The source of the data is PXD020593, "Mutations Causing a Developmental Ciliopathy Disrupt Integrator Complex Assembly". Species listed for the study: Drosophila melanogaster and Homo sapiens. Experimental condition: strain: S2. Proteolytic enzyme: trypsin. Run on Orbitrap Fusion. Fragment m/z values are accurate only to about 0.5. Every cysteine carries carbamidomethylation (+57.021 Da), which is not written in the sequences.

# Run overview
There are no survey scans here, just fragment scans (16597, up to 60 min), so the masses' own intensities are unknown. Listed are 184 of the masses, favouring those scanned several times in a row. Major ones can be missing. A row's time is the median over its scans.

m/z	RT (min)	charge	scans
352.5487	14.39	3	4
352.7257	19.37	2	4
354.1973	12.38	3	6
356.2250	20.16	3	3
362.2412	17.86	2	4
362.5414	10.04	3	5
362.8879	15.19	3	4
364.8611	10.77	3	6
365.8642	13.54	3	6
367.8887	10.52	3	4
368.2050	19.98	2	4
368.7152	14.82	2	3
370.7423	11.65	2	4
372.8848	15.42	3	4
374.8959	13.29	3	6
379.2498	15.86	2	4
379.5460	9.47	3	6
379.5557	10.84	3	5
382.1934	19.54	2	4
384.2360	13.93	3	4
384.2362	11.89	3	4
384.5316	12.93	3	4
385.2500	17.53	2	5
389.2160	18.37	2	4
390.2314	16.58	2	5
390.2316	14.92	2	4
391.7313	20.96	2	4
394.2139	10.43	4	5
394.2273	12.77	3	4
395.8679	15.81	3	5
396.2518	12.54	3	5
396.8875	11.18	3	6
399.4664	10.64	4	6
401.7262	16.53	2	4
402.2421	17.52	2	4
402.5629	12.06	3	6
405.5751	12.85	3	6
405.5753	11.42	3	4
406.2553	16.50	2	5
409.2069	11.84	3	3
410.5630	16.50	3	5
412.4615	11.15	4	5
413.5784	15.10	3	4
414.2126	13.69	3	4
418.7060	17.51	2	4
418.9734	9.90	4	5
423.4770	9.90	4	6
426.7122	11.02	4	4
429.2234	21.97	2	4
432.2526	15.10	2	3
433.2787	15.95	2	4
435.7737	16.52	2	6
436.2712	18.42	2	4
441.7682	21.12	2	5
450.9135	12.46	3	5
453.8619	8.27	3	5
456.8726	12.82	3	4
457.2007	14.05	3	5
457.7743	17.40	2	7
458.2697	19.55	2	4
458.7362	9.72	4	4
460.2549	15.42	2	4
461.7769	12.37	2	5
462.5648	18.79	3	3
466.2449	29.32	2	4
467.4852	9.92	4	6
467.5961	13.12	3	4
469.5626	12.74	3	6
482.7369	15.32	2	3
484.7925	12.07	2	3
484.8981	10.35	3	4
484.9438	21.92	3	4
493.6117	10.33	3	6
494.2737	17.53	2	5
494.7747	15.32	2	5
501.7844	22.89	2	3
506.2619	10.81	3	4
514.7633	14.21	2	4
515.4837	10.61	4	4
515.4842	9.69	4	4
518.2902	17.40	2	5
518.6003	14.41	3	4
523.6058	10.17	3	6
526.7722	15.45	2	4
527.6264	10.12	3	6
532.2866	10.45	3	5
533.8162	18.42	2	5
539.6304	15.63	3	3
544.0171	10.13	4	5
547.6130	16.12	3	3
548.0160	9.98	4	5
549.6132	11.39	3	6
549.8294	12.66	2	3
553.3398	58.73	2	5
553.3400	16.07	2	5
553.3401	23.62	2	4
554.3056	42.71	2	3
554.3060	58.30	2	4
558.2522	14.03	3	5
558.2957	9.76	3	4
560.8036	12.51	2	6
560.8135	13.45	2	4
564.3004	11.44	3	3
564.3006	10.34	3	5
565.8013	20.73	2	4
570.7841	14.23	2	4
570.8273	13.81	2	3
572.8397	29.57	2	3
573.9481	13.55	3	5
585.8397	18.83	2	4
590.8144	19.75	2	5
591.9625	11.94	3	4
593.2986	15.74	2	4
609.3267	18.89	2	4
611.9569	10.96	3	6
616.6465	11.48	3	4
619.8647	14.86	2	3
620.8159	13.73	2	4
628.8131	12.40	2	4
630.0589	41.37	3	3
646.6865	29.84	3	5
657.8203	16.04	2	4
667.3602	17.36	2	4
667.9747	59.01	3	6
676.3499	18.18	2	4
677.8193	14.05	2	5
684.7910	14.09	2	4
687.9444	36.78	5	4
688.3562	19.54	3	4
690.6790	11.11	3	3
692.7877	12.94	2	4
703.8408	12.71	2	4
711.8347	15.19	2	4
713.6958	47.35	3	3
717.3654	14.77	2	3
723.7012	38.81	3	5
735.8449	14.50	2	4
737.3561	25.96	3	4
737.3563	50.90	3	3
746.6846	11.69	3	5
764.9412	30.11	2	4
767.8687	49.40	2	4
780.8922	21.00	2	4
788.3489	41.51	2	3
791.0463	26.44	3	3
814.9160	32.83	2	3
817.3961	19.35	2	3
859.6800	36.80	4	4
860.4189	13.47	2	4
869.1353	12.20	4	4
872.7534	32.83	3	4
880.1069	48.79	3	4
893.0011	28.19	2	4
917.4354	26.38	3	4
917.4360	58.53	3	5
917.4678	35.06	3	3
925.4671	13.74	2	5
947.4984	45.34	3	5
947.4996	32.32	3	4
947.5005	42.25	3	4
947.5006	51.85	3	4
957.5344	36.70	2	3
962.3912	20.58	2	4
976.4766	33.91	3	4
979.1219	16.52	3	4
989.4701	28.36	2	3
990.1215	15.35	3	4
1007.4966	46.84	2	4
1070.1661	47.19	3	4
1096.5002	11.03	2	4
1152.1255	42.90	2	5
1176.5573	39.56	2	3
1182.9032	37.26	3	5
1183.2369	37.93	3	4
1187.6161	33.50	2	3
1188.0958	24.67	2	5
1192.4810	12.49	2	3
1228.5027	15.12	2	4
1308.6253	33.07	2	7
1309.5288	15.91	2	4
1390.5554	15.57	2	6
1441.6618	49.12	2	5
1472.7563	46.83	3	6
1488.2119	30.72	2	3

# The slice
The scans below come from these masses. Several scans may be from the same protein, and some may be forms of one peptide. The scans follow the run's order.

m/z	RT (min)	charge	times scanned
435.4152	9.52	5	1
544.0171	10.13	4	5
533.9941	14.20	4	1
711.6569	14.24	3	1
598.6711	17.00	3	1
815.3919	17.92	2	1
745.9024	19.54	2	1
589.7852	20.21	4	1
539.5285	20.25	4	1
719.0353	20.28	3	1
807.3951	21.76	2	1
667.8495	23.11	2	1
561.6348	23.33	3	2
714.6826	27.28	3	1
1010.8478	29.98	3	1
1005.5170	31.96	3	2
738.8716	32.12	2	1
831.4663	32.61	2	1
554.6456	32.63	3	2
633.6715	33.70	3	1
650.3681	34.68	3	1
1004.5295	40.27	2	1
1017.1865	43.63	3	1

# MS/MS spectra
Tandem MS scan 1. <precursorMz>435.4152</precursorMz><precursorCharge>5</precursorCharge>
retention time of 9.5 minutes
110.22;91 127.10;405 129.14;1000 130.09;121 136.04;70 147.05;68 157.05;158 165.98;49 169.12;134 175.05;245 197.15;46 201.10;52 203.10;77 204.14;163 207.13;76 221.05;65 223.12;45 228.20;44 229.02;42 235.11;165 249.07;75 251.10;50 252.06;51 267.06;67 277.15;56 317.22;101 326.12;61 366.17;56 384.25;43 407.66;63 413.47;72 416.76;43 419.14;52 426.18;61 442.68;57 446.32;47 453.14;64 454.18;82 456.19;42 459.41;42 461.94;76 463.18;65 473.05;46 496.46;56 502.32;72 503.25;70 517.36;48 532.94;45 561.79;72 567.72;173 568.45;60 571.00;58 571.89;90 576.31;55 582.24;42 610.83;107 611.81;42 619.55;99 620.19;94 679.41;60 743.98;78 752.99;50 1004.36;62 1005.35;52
Top candidate: GVAMNPVEHPHGGGNHQHIGK - very strong
Assignments: 110.22 (immonium H), 129.14 (a2 or y1-H2O), 147.05 (y1), 157.05 (b2), 204.14 (y2), 228.20 (b3), 317.22 (y3), 454.18 (y4), 456.19 (b5-NH3), 473.05 (b5), 567.72 (y16+++), 582.24 (y5), 620.19 (y12++), 752.99 (y14++), 1004.36 (y10)

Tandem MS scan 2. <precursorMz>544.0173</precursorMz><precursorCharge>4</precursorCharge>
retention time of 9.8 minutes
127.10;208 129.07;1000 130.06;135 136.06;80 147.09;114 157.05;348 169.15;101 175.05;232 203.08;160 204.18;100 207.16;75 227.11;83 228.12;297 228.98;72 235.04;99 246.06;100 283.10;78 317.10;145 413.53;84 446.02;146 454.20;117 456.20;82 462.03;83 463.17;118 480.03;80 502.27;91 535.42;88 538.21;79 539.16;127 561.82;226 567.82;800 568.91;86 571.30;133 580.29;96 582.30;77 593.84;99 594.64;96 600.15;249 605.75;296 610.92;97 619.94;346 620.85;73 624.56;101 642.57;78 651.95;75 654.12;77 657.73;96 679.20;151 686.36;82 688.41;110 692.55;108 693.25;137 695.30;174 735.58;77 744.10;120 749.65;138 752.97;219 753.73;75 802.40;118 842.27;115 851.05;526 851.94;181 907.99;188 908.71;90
Same neutral mass as scan 1, in a different charge state and at about the same time. Recurring here: scan 1's b3, y1, y3, y4, y5, y12++, y14++ and y16+++.
Top candidate: GVAMNPVEHPHGGGNHQHIGK - very strong
Assignments: 129.07 (a2 or y1-H2O), 147.09 (y1), 157.05 (b2), 228.12 (b3), 317.10 (y3), 454.20 (y4), 456.20 (b5-NH3), 567.82 (y16+++), 571.30 (y11++), 582.30 (y5), 619.94 (y12++), 642.57 (b13++), 688.41 (y13++), 752.97 (y14++), 802.40 (y15++), 851.05 (y16++), 907.99 (y17++)

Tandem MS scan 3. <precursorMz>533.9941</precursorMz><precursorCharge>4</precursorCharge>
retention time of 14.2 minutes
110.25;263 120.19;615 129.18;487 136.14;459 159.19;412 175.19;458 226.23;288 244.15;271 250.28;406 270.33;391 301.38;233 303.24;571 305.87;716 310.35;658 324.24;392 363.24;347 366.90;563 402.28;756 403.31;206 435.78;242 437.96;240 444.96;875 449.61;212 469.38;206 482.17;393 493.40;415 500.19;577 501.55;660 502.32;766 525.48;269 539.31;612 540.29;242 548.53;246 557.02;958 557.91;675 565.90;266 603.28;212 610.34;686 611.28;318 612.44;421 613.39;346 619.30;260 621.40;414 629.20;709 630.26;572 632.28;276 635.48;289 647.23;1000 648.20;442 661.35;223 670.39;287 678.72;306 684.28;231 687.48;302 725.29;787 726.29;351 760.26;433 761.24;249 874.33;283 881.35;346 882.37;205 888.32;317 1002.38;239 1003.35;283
Top candidate: CTHTFINEQNYDAHVQR - very strong
Assignments: 120.19 (immonium F), 136.14 (immonium Y), 175.19 (y1), 244.15 (b2-H2O), 270.33 (y4++), 303.24 (y2), 305.87 (y5++), 324.24 (b5++), 402.28 (y3), 403.31 (y3 iso1), 437.96 (b7++), 482.17 (b4-H2O), 500.19 (b4), 539.31 (y4), 540.29 (y4 iso1), 565.90 (y9++), 610.34 (y5), 611.28 (y5 iso1), 629.20 (b5-H2O), 647.23 (b5), 648.20 (b5 iso1), 687.48 (y11++), 725.29 (y6), 726.29 (y6 iso1), 760.26 (b6), 761.24 (b6 iso1), 874.33 (b7), 888.32 (y7), 1002.38 (y8), 1003.35 (b8)

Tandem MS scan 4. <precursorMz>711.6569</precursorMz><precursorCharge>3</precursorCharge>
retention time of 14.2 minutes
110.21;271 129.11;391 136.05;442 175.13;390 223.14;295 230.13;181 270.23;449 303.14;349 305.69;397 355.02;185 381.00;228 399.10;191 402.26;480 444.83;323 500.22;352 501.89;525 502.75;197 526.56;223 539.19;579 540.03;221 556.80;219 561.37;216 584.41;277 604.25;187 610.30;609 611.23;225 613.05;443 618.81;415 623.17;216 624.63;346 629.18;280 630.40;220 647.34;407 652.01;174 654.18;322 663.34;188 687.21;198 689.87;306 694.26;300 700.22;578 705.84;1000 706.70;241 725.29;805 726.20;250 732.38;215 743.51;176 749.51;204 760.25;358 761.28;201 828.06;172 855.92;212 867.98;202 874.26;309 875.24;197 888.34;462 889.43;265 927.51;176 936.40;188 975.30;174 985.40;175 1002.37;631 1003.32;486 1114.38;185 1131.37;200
The same neutral mass as scan 3, at another charge and at about the same time. Shared peaks include scan 3's y4, y4++, y5, y5++, y6, y7, y8 and y11++.
Top candidate: CTHTFINEQNYDAHVQR - very strong
Assignments: 136.05 (immonium Y), 175.13 (y1), 270.23 (y4++), 303.14 (y2), 305.69 (y5++), 381.00 (b3-H2O or b6++), 399.10 (b3), 402.26 (y3), 444.83 (y7++), 500.22 (b4), 501.89 (y8++), 539.19 (y4), 540.03 (y4 iso1), 556.80 (y9-H2O++), 610.30 (y5), 611.23 (y5 iso1), 623.17 (b10++), 624.63 (y15+++), 629.18 (b5-H2O), 687.21 (y11++), 705.84 (precursor-H2O+++), 725.29 (y6), 726.20 (y6 iso1), 760.25 (b6), 761.28 (b6 iso1), 867.98 (y14++), 874.26 (b7), 875.24 (b7 iso1), 888.34 (y7), 889.43 (y7 iso1), 927.51 (y15-H2O++), 936.40 (y15++), 985.40 (b8-H2O or y8-NH3), 1002.37 (y8), 1114.38 (b9-NH3), 1131.37 (b9)

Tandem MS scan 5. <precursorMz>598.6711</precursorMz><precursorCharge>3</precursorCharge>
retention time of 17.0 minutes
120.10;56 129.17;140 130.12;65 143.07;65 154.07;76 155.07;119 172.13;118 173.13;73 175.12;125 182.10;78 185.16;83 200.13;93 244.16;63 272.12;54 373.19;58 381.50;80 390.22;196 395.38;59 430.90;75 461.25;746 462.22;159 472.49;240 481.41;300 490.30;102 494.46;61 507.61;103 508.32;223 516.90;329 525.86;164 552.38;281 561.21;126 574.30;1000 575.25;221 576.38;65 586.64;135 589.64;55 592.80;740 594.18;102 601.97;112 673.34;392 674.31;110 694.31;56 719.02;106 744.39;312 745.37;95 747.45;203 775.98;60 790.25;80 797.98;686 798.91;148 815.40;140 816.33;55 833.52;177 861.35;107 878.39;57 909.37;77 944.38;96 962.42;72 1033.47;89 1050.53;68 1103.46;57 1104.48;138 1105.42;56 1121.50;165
Top candidate: QATGPRPVATAAVLATNR - very strong
Assignments: 172.13 (a2), 175.12 (y1), 182.10 (b2-H2O), 200.13 (b2), 272.12 (y2-NH3), 390.22 (y3), 430.90 (b9-H2O++), 461.25 (y4), 462.22 (y4 iso1), 481.41 (b10-H2O++), 490.30 (b10++), 494.46 (y10++), 516.90 (b11-H2O++), 525.86 (b11++), 552.38 (b12-H2O++), 561.21 (b12++), 574.30 (y5), 575.25 (y5 iso1), 594.18 (b6-NH3), 601.97 (b13-H2O++), 673.34 (y6), 674.31 (y6 iso1), 719.02 (y14++), 744.39 (y7), 745.37 (y7 iso1), 747.45 (y15++), 797.98 (y16++), 815.40 (y8), 816.33 (y8 iso1), 833.52 (y17++), 878.39 (b9), 1033.47 (b11-NH3), 1050.53 (b11), 1121.50 (b12)

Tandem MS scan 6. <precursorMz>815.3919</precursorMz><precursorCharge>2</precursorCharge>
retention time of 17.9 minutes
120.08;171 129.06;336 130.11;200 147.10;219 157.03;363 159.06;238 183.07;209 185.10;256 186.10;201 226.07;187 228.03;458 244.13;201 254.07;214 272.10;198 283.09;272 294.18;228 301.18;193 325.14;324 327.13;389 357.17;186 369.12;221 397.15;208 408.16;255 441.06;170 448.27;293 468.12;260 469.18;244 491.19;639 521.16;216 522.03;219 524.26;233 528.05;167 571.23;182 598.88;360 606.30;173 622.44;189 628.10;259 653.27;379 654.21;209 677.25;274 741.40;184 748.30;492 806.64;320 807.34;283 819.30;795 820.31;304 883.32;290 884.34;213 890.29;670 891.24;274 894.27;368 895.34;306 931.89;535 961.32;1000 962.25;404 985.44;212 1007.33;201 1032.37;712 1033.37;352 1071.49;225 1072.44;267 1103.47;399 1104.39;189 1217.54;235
Top candidate: LNETTSTGGM(ox)TLNFK - strong
Assignments: 120.08 (immonium F), 129.06 (y1-H2O), 147.10 (y1), 228.03 (b2), 294.18 (y2), 357.17 (b3), 408.16 (y3), 441.06 (b4-NH3), 521.16 (y4), 622.44 (y5), 806.64 (precursor-H2O++), 883.32 (y8), 1071.49 (y10)

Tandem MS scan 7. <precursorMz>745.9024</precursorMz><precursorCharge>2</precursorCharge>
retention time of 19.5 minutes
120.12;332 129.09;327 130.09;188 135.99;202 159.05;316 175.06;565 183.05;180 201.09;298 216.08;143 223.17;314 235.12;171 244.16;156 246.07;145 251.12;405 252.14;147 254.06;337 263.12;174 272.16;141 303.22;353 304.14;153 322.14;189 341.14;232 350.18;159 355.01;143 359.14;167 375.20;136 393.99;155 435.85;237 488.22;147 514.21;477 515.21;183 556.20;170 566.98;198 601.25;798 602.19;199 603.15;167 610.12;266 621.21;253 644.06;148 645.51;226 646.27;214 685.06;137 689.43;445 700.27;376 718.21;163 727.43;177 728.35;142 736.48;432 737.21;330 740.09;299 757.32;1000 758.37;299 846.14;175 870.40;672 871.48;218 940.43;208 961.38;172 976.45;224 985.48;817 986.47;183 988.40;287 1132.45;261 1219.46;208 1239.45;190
Top candidate: LSASFDLGVSPNKR - very strong
Assignments: 120.12 (immonium F), 175.06 (y1), 183.05 (b2-H2O), 201.09 (b2), 244.16 (a3), 254.06 (b3-H2O), 272.16 (b3), 303.22 (y2), 341.14 (b4-H2O), 359.14 (b4), 435.85 (y8++), 488.22 (b5-H2O), 514.21 (y4), 515.21 (y4 iso1), 566.98 (y10++), 601.25 (y5), 602.19 (y5 iso1), 621.21 (b6), 689.43 (y13++), 700.27 (y6), 736.48 (precursor-H2O++), 757.32 (y7), 758.37 (y7 iso1), 870.40 (y8), 871.48 (y8 iso1), 985.48 (y9), 986.47 (y9 iso1), 1132.45 (y10), 1219.46 (y11)

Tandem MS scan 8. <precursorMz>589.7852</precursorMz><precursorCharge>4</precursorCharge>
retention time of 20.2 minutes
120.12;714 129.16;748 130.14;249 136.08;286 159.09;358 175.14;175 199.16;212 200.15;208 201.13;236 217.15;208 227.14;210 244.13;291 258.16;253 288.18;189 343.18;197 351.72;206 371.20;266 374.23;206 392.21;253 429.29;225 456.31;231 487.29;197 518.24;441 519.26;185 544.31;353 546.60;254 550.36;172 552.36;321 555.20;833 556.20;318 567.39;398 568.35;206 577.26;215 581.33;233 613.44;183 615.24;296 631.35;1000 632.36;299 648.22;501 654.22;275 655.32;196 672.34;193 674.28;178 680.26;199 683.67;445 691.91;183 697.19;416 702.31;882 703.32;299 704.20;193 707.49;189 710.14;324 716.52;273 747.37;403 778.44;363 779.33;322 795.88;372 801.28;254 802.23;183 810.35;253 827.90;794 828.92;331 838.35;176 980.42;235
Top candidate: KELFIAPEGM(ox)HTGQFVYCGR - very strong
Assignments: 120.12 (immonium F), 136.08 (immonium Y), 175.14 (y1), 258.16 (b2), 343.18 (a3), 351.72 (b6++), 371.20 (b3), 392.21 (y3), 518.24 (b4), 519.26 (b4 iso1), 544.31 (y9++), 552.36 (y14+++), 555.20 (y4), 556.20 (y4 iso1), 631.35 (b5), 632.36 (b5 iso1), 654.22 (y5), 702.31 (b6), 703.32 (b6 iso1), 778.44 (b14++), 801.28 (y6), 827.90 (y14++)

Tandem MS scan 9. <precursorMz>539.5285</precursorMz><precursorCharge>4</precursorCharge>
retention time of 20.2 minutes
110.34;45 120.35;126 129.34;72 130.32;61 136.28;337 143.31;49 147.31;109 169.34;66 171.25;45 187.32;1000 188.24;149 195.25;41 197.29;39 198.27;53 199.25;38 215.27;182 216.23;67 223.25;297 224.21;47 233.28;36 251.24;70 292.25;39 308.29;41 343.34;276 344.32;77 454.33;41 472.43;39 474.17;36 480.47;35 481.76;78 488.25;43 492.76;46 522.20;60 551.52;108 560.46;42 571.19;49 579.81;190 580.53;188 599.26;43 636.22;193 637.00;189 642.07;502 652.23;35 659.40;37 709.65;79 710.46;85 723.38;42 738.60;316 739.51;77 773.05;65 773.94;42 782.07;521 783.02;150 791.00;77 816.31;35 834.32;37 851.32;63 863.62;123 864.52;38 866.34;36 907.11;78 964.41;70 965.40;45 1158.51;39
Top candidate: TLQSYSGFIGHLQNHEPVK - very strong
Assignments: 110.34 (immonium H), 120.35 (immonium F), 136.28 (immonium Y), 147.31 (y1), 187.32 (a2), 197.29 (b2-H2O), 215.27 (b2), 343.34 (y3 or b3), 454.33 (y4-H2O), 472.43 (y4), 551.52 (y9++), 579.81 (y10++), 636.22 (y11++), 723.38 (y6), 738.60 (y13++), 782.07 (y14++), 863.62 (y15++)

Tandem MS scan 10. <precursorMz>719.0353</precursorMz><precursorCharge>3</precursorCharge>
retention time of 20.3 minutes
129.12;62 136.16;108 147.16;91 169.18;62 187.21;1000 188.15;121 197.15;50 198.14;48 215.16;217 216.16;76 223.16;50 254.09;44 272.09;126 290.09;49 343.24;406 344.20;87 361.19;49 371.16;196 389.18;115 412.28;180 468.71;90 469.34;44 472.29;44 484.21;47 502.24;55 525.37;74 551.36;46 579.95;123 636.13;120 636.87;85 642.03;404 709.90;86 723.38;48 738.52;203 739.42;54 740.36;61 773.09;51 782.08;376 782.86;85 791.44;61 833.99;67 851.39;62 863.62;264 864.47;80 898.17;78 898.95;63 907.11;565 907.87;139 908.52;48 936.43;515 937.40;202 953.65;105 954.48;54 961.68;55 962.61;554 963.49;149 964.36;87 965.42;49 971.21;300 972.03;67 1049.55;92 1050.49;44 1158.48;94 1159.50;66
The same neutral mass as scan 9, at another charge and at about the same time. The peaks in common include that scan's y4, y6, y9++, y10++, y11++, y13++, y14++ and y15++.
Top candidate: TLQSYSGFIGHLQNHEPVK - very strong
Assignments: 129.12 (y1-H2O), 136.16 (immonium Y), 147.16 (y1), 187.21 (a2), 197.15 (b2-H2O), 215.16 (b2), 343.24 (y3 or b3), 412.28 (b4-H2O), 472.29 (y4), 551.36 (y9++), 579.95 (y10++), 636.13 (y11++), 709.90 (y12++), 723.38 (y6), 738.52 (y13++), 782.08 (y14++), 851.39 (y7), 863.62 (y15++), 907.11 (y16++ or b16++), 971.21 (y17++), 1158.48 (y10), 1159.50 (y10 iso1)

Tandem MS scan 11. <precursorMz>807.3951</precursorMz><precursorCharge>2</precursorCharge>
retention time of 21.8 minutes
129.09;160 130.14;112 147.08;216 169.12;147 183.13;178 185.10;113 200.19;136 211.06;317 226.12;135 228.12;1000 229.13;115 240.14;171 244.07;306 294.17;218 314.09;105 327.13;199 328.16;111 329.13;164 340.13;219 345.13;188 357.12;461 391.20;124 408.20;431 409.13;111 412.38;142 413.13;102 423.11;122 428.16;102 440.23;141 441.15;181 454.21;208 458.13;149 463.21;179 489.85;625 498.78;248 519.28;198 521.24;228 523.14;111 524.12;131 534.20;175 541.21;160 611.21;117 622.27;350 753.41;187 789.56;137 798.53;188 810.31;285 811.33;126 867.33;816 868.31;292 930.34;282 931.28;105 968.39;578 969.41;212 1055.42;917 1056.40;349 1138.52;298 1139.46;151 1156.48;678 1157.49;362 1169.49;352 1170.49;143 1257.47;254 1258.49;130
Relative to scan 6, this peptide measures about 15.99 Da lighter. Recurring here: that scan's b2, b3, y1, y2, y3, y4 and y5. Moved by the same mass: that scan's y8 to 867.33, y10 to 1055.42.
Top candidate: LNETTSTGGMTLNFK - very strong
Assignments: 129.09 (y1-H2O), 147.08 (y1), 200.19 (a2), 211.06 (b2-NH3), 228.12 (b2), 294.17 (y2), 329.13 (a3), 340.13 (b3-NH3), 357.12 (b3), 408.20 (y3), 409.13 (y3 iso1), 440.23 (b4-H2O), 441.15 (b4-NH3), 458.13 (b4), 521.24 (y4), 541.21 (b5-H2O), 622.27 (y5), 753.41 (y6), 798.53 (precursor-H2O++), 810.31 (y7), 811.33 (y7 iso1), 867.33 (y8), 868.31 (y8 iso1), 968.39 (y9), 969.41 (y9 iso1), 1055.42 (y10), 1056.40 (y10 iso1), 1138.52 (y11-H2O), 1156.48 (y11), 1157.49 (y11 iso1), 1257.47 (y12), 1258.49 (y12 iso1)

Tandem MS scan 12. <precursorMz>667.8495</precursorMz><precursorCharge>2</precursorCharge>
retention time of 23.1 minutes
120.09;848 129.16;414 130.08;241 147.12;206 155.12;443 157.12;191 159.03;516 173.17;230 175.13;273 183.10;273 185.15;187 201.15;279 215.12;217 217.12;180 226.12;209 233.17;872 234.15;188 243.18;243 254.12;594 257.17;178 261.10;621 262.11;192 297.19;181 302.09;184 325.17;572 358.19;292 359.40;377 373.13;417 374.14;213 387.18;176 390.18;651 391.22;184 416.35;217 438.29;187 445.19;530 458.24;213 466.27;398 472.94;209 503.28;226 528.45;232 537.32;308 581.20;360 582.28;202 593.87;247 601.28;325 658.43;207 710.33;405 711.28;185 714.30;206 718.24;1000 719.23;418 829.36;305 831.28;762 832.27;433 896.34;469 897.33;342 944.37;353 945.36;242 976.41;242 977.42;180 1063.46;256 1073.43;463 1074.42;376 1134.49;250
Relative to scan 7, this peptide measures about 156.11 Da lighter. The peaks in common include that scan's b2. Shifted by that mass: that scan's y2 to 147.12 (y1 here), y4 to 358.19 (y3 here), y5 to 445.19 (y4 here), y7 to 601.28 (y6 here), y8 to 714.30 (y7 here).
Top candidate: LSASFDLGVSPNK - very strong
Assignments: 120.09 (immonium F), 147.12 (y1), 173.17 (a2), 183.10 (b2-H2O), 201.15 (b2), 243.18 (y2-H2O), 254.12 (b3-H2O), 261.10 (y2), 358.19 (y3), 445.19 (y4), 601.28 (y6), 714.30 (y7), 829.36 (y8), 976.41 (y9), 1063.46 (y10), 1134.49 (y11)

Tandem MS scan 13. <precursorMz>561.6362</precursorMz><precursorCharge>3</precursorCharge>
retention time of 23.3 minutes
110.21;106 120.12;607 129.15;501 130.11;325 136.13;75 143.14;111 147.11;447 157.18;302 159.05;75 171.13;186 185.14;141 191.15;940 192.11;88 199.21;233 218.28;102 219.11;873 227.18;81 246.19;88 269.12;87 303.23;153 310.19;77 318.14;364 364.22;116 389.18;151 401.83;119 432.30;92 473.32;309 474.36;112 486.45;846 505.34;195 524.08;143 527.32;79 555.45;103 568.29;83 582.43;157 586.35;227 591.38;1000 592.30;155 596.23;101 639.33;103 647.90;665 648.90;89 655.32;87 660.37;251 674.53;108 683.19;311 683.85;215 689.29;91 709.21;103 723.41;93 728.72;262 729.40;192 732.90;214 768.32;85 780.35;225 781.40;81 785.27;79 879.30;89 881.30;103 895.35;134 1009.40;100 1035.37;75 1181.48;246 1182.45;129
Top candidate: LLHMEQELKEWVK - very strong
Assignments: 110.21 (immonium H), 129.15 (y1-H2O), 147.11 (y1), 159.05 (immonium W), 199.21 (a2), 227.18 (b2), 246.19 (y2), 364.22 (b3), 401.83 (y6++), 432.30 (y3), 486.45 (y11+++), 524.08 (y12+++), 660.37 (y10++), 689.29 (y5), 728.72 (y11++), 785.27 (y12++), 881.30 (b7)

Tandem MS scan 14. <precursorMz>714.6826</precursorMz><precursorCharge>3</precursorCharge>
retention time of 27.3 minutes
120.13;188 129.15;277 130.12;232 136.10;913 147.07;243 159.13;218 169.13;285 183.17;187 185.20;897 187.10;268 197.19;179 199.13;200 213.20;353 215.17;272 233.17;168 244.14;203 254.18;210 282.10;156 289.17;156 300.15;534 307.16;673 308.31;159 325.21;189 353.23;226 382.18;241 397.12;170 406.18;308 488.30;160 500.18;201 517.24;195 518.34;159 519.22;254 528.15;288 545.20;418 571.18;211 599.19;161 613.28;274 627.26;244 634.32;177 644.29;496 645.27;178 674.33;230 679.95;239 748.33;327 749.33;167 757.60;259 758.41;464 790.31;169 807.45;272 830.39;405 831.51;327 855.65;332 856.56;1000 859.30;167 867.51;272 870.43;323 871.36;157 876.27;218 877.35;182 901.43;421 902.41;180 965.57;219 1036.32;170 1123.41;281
Top candidate: VIPLGNYVYSCQNDLVCK - very strong
Assignments: 136.10 (immonium Y), 147.07 (y1), 185.20 (a2), 213.20 (b2), 289.17 (y2-H2O), 307.16 (y2), 406.18 (y3), 519.22 (y4), 634.32 (y5), 748.33 (y6), 749.33 (y6 iso1), 856.56 (b8), 876.27 (y7), 965.57 (y16++), 1036.32 (y8), 1123.41 (y9)

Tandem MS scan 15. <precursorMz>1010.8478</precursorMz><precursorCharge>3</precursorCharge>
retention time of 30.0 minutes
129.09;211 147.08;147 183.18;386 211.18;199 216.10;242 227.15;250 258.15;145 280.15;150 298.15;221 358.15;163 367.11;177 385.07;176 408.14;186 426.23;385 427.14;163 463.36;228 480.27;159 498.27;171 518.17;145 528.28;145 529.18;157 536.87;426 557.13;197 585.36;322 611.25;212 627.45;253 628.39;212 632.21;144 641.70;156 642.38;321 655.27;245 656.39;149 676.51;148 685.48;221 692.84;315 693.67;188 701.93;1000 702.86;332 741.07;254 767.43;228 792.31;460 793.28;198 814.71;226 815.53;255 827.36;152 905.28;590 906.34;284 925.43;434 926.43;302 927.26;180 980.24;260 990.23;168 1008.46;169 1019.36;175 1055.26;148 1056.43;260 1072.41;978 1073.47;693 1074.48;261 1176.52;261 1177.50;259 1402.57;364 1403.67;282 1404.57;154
Top candidate: KATLQIGNVM(ox)PLSQMPEGTIICNLEEK - very strong
Assignments: 129.09 (y1-H2O), 147.08 (y1), 463.36 (b9++), 518.17 (y4), 536.87 (b10++), 585.36 (b11++), 632.21 (y5), 641.70 (b12++), 655.27 (b6), 676.51 (b13-H2O++), 685.48 (b13++), 701.93 (y12++), 767.43 (y13++), 792.31 (y6), 793.28 (y6 iso1), 814.71 (b15++), 905.28 (y7), 906.34 (y7 iso1), 925.43 (b9), 926.43 (b9 iso1), 980.24 (y17++), 1072.41 (b10), 1073.47 (b10 iso1), 1176.52 (y10), 1402.57 (y12), 1403.67 (y12 iso1)

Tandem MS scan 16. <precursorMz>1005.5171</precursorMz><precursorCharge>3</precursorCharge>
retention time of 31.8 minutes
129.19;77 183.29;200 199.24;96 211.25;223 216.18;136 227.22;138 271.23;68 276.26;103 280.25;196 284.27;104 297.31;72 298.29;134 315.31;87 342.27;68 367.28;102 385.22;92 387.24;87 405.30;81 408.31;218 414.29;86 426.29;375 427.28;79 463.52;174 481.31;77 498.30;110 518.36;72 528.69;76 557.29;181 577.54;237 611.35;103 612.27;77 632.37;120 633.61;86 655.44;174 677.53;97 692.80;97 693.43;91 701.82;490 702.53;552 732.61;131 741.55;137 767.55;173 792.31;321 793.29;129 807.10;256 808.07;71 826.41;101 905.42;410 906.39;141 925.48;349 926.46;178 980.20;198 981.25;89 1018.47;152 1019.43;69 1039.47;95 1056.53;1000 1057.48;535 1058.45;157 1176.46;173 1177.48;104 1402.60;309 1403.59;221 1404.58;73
Compared with scan 15, the neutral mass is about 15.99 Da lighter. Recurring here: that scan's y5, y6, y7, y10, y12, y12++, y13++ and y17++. Moved by the same mass, divided by the ion's charge: that scan's b10 to 1056.53, b10++ to 528.69, b11++ to 577.54, b13++ to 677.53, b15++ to 807.10.
Top candidate: KATLQIGNVMPLSQMPEGTIICNLEEK - very strong
Assignments: 129.19 (y1-H2O), 414.29 (b4), 463.52 (b9++), 518.36 (y4), 528.69 (b10++), 577.54 (b11++), 632.37 (y5), 655.44 (b6), 677.53 (b13++), 701.82 (y12++), 741.55 (b14++), 767.55 (y13++), 792.31 (y6), 793.29 (y6 iso1), 807.10 (b15++), 826.41 (b8), 905.42 (y7), 906.39 (y7 iso1), 925.48 (b9), 926.46 (b9 iso1), 980.20 (y17++), 1018.47 (y8), 1019.43 (y8 iso1), 1039.47 (b10-NH3), 1056.53 (b10), 1057.48 (b10 iso1), 1176.46 (y10), 1177.48 (y10 iso1), 1402.60 (y12), 1403.59 (y12 iso1)

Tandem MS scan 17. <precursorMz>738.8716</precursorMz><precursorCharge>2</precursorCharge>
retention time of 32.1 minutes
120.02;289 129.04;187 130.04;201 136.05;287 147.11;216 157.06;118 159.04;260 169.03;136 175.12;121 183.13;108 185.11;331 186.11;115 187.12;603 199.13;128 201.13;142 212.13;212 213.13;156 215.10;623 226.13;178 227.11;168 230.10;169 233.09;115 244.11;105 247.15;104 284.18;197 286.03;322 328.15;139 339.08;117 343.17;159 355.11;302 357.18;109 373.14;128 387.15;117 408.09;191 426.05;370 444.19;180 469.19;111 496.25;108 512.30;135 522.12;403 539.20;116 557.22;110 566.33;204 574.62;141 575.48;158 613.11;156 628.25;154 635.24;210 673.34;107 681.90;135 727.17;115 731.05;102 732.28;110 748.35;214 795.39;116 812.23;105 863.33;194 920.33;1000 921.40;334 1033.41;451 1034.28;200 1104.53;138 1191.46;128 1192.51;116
Top candidate: DVASALGDLINCTK - very strong
Assignments: 129.04 (y1-H2O), 130.04 (y1-NH3), 147.11 (y1), 187.12 (a2), 215.10 (b2), 230.10 (y2-H2O), 286.03 (b3), 355.11 (b4-H2O), 373.14 (b4), 408.09 (y3), 426.05 (b5-H2O), 444.19 (b5), 522.12 (y4), 539.20 (b6-H2O), 557.22 (b6), 635.24 (y5), 748.35 (y6), 863.33 (y7), 920.33 (y8), 921.40 (y8 iso1), 1033.41 (y9), 1034.28 (y9 iso1), 1104.53 (y10), 1191.46 (y11), 1192.51 (y11 iso1)

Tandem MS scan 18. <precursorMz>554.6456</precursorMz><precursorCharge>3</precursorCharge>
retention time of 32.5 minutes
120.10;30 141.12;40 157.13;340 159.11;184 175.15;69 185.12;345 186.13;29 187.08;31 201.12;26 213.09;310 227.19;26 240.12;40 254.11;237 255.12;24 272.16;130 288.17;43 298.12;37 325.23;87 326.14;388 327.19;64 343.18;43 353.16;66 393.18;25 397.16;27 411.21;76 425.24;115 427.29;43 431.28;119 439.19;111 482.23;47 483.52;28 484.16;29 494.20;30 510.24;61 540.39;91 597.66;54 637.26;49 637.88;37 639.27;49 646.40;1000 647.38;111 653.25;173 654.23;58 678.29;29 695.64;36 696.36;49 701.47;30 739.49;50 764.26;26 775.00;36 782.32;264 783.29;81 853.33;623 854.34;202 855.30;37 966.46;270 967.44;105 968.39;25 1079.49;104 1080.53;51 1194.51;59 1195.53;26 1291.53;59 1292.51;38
Top candidate: LASVPDLLAEVEHLR - very strong
Assignments: 157.13 (a2 or y1-H2O), 175.15 (y1), 185.12 (b2), 213.09 (y3++), 254.11 (b3-H2O), 272.16 (b3), 288.17 (y2), 343.18 (a4), 353.16 (b4-H2O), 425.24 (y3), 427.29 (y7++), 431.28 (y11+++), 540.39 (y9++), 597.66 (y10++), 646.40 (y11++), 653.25 (y5), 654.23 (y5 iso1), 678.29 (b7-H2O), 696.36 (b7), 739.49 (y13++), 764.26 (y6-H2O), 775.00 (y14++), 782.32 (y6), 783.29 (y6 iso1), 853.33 (y7), 854.34 (y7 iso1), 966.46 (y8), 967.44 (y8 iso1), 1079.49 (y9), 1080.53 (y9 iso1), 1194.51 (y10), 1195.53 (y10 iso1), 1291.53 (y11), 1292.51 (y11 iso1)

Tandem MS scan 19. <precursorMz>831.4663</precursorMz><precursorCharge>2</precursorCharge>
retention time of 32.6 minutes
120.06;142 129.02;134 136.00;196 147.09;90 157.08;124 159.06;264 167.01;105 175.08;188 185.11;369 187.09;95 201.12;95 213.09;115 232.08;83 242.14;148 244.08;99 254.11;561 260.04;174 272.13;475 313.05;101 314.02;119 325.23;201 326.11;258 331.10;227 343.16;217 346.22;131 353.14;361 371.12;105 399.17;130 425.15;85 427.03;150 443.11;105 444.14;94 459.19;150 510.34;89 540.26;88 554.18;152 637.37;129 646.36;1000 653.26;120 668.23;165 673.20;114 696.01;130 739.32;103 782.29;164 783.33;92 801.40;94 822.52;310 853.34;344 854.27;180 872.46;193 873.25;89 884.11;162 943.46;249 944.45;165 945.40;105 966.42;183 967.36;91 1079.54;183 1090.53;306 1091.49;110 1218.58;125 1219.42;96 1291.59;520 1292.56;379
Same neutral mass as scan 18, in a different charge state and at about the same time. The peaks in common include scan 18's y6, y7, y8, y9, y9++, y11, y11++ and y13++.
Top candidate: LASVPDLLAEVEHLR - very strong
Assignments: 157.08 (a2 or y1-H2O), 167.01 (b2-H2O), 175.08 (y1), 185.11 (b2), 244.08 (a3), 254.11 (b3-H2O), 272.13 (b3), 343.16 (a4), 353.14 (b4-H2O), 371.12 (b4), 425.15 (y3), 540.26 (y9++), 554.18 (y4), 646.36 (y11++), 653.26 (y5), 696.01 (y12++), 739.32 (y13++), 782.29 (y6), 783.33 (y6 iso1), 822.52 (precursor-H2O++), 853.34 (y7), 854.27 (y7 iso1), 966.42 (y8), 967.36 (y8 iso1), 1079.54 (y9), 1090.53 (b11-H2O), 1091.49 (b11-H2O iso1), 1291.59 (y11), 1292.56 (y11 iso1)

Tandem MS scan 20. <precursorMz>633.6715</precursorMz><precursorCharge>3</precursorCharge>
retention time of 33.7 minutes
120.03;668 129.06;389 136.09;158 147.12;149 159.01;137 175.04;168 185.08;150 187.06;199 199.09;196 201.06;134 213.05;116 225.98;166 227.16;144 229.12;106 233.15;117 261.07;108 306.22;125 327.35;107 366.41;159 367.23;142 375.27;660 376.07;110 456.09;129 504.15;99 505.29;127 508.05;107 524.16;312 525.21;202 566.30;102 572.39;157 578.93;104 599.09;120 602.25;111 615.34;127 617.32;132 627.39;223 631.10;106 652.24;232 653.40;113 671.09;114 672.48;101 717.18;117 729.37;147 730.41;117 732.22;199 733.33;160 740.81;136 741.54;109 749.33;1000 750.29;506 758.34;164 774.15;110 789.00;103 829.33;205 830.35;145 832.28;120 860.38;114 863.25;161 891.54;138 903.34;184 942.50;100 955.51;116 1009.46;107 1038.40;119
Top candidate: TGFLDLKDFLPQSYVR - very strong
Assignments: 120.03 (immonium F), 136.09 (immonium Y), 159.01 (b2), 175.04 (y1), 306.22 (b3), 375.27 (y6++), 456.09 (y11+++), 505.29 (y8++), 524.16 (y4), 652.24 (y5), 653.40 (y5 iso1), 740.81 (y12++), 749.33 (y6), 750.29 (y6 iso1), 758.34 (b7-NH3), 863.25 (b15++), 1009.46 (y8)

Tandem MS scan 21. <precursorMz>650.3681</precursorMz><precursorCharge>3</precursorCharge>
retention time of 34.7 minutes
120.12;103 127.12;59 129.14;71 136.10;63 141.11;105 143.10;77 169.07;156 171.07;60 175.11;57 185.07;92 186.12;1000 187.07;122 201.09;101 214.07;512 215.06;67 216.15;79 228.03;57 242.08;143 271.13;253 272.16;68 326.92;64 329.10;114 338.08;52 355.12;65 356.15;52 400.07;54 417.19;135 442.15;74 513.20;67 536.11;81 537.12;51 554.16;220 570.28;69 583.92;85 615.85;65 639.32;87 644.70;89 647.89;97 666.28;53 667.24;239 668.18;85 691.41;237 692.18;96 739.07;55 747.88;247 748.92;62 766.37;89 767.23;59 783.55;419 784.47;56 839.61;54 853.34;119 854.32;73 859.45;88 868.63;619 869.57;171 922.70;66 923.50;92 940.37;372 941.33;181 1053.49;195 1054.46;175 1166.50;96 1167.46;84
Top candidate: NVGIALSQLLSSVLHNQR - very strong
Assignments: 175.11 (y1), 186.12 (a2), 214.07 (b2), 271.13 (b3), 400.07 (y3-NH3), 417.19 (y3), 536.11 (y4-H2O), 554.16 (y4), 583.92 (y10++), 639.32 (y11-NH3++ or y11-H2O++), 647.89 (y11++), 667.24 (y5), 668.18 (y5 iso1), 691.41 (y12++), 747.88 (y13++), 766.37 (y6), 783.55 (y14++), 853.34 (y7), 854.32 (y7 iso1), 859.45 (y16-H2O++), 868.63 (y16++), 940.37 (y8), 941.33 (y8 iso1), 1053.49 (y9), 1166.50 (y10), 1167.46 (y10 iso1)

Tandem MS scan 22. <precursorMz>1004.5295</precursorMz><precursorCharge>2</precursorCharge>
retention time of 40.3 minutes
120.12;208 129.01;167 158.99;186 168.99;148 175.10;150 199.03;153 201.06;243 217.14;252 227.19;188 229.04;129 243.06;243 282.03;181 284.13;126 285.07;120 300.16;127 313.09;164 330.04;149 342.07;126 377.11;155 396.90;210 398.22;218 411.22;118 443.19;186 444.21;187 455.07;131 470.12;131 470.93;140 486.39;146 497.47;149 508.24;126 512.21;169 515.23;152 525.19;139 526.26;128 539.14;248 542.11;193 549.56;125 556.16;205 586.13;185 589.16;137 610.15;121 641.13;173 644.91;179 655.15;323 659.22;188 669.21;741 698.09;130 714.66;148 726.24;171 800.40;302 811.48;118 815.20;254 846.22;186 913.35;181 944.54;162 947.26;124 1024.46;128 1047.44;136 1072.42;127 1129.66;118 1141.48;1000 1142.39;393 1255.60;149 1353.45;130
Top candidate: LLEEAVVLPMLMPDYFK - strong
Assignments: 120.12 (immonium F), 129.01 (y1-H2O), 199.03 (a2), 227.19 (b2), 556.16 (b5), 655.15 (b6), 669.21 (y5), 800.40 (y6), 913.35 (y7), 1141.48 (y9), 1142.39 (y9 iso1)

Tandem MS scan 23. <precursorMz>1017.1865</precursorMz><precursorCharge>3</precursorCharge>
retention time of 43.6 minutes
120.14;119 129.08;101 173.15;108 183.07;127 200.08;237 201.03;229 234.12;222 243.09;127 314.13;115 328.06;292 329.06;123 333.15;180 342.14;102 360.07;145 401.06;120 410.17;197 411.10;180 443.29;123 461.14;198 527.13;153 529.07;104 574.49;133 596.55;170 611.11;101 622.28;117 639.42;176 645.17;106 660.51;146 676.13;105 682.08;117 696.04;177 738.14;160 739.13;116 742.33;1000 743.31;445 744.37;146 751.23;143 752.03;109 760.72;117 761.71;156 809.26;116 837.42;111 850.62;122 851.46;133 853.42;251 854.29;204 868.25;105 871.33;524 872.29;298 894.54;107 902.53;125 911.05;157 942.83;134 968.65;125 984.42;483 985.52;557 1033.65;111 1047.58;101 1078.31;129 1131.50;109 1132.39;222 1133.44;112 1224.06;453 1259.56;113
Top candidate: AQPDDPNAQLNLIEAAEQFIEPALQVSK - very strong
Assignments: 200.08 (b2), 234.12 (y2), 333.15 (y3), 461.14 (y4), 527.13 (b5), 645.17 (y6), 738.14 (b7), 742.33 (y7), 743.31 (y7 iso1), 751.23 (b14-H2O++), 809.26 (b8), 853.42 (y8-H2O), 871.33 (y8), 872.29 (y8 iso1), 984.42 (y9), 1033.65 (b19++), 1131.50 (y10), 1259.56 (y11)

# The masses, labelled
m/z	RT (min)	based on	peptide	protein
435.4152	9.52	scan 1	GVAMNPVEHPHGGGNHQHIGK	RpL8
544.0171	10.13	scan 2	GVAMNPVEHPHGGGNHQHIGK	RpL8
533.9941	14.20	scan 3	CTHTFINEQNYDAHVQR	ZIPIC
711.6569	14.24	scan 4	CTHTFINEQNYDAHVQR	ZIPIC
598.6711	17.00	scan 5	QATGPRPVATAAVLATNR	AMPdeam
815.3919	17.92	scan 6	LNETTSTGGM(ox)TLNFK	Mad1
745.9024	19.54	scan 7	LSASFDLGVSPNKR	Mad1
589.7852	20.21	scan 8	KELFIAPEGM(ox)HTGQFVYCGR	RpL8
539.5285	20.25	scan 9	TLQSYSGFIGHLQNHEPVK	ZIPIC
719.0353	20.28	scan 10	TLQSYSGFIGHLQNHEPVK	ZIPIC
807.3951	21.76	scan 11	LNETTSTGGMTLNFK	Mad1
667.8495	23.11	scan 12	LSASFDLGVSPNK	Mad1
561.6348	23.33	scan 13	LLHMEQELKEWVK	Mad1
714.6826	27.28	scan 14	VIPLGNYVYSCQNDLVCK	Gar1
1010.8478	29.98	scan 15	KATLQIGNVM(ox)PLSQMPEGTIICNLEEK	RpL8
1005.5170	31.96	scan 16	KATLQIGNVMPLSQMPEGTIICNLEEK	RpL8
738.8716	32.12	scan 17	DVASALGDLINCTK	rhea
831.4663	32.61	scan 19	LASVPDLLAEVEHLR	Mad1
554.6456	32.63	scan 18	LASVPDLLAEVEHLR	Mad1
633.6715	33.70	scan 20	TGFLDLKDFLPQSYVR	rhea
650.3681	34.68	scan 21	NVGIALSQLLSSVLHNQR	rhea
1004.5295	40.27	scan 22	LLEEAVVLPMLMPDYFK	Kat60
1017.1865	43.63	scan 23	AQPDDPNAQLNLIEAAEQFIEPALQVSK	rhea

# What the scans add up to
- Scans 1, 2, 8, 15 and 16: 3 peptides of Large ribosomal subunit protein uL2 (RpL8, Q9V3G1). These scans cover residues 73-119 and 201-221 of its 256 residues.
- Scans 3, 4, 9 and 10: 2 peptides of Zinc finger protein ZIPIC (ZIPIC, Q9VAB8). These scans cover residues 292-310 and 435-451 of its 457 residues.
- Scans 6, 7, 11, 12, 13, 18 and 19: 5 peptides of FI09619p (Mad1, Q7KND8). These scans cover residues 32-45, 276-290, 334-346 and 597-611 of its 730 residues.
- Scans 17, 20, 21 and 23: 4 peptides of Rhea, isoform B (rhea, Q9VSL8). These scans cover residues 265-280, 993-1020, 1115-1132 and 2095-2108 of its 2836 residues.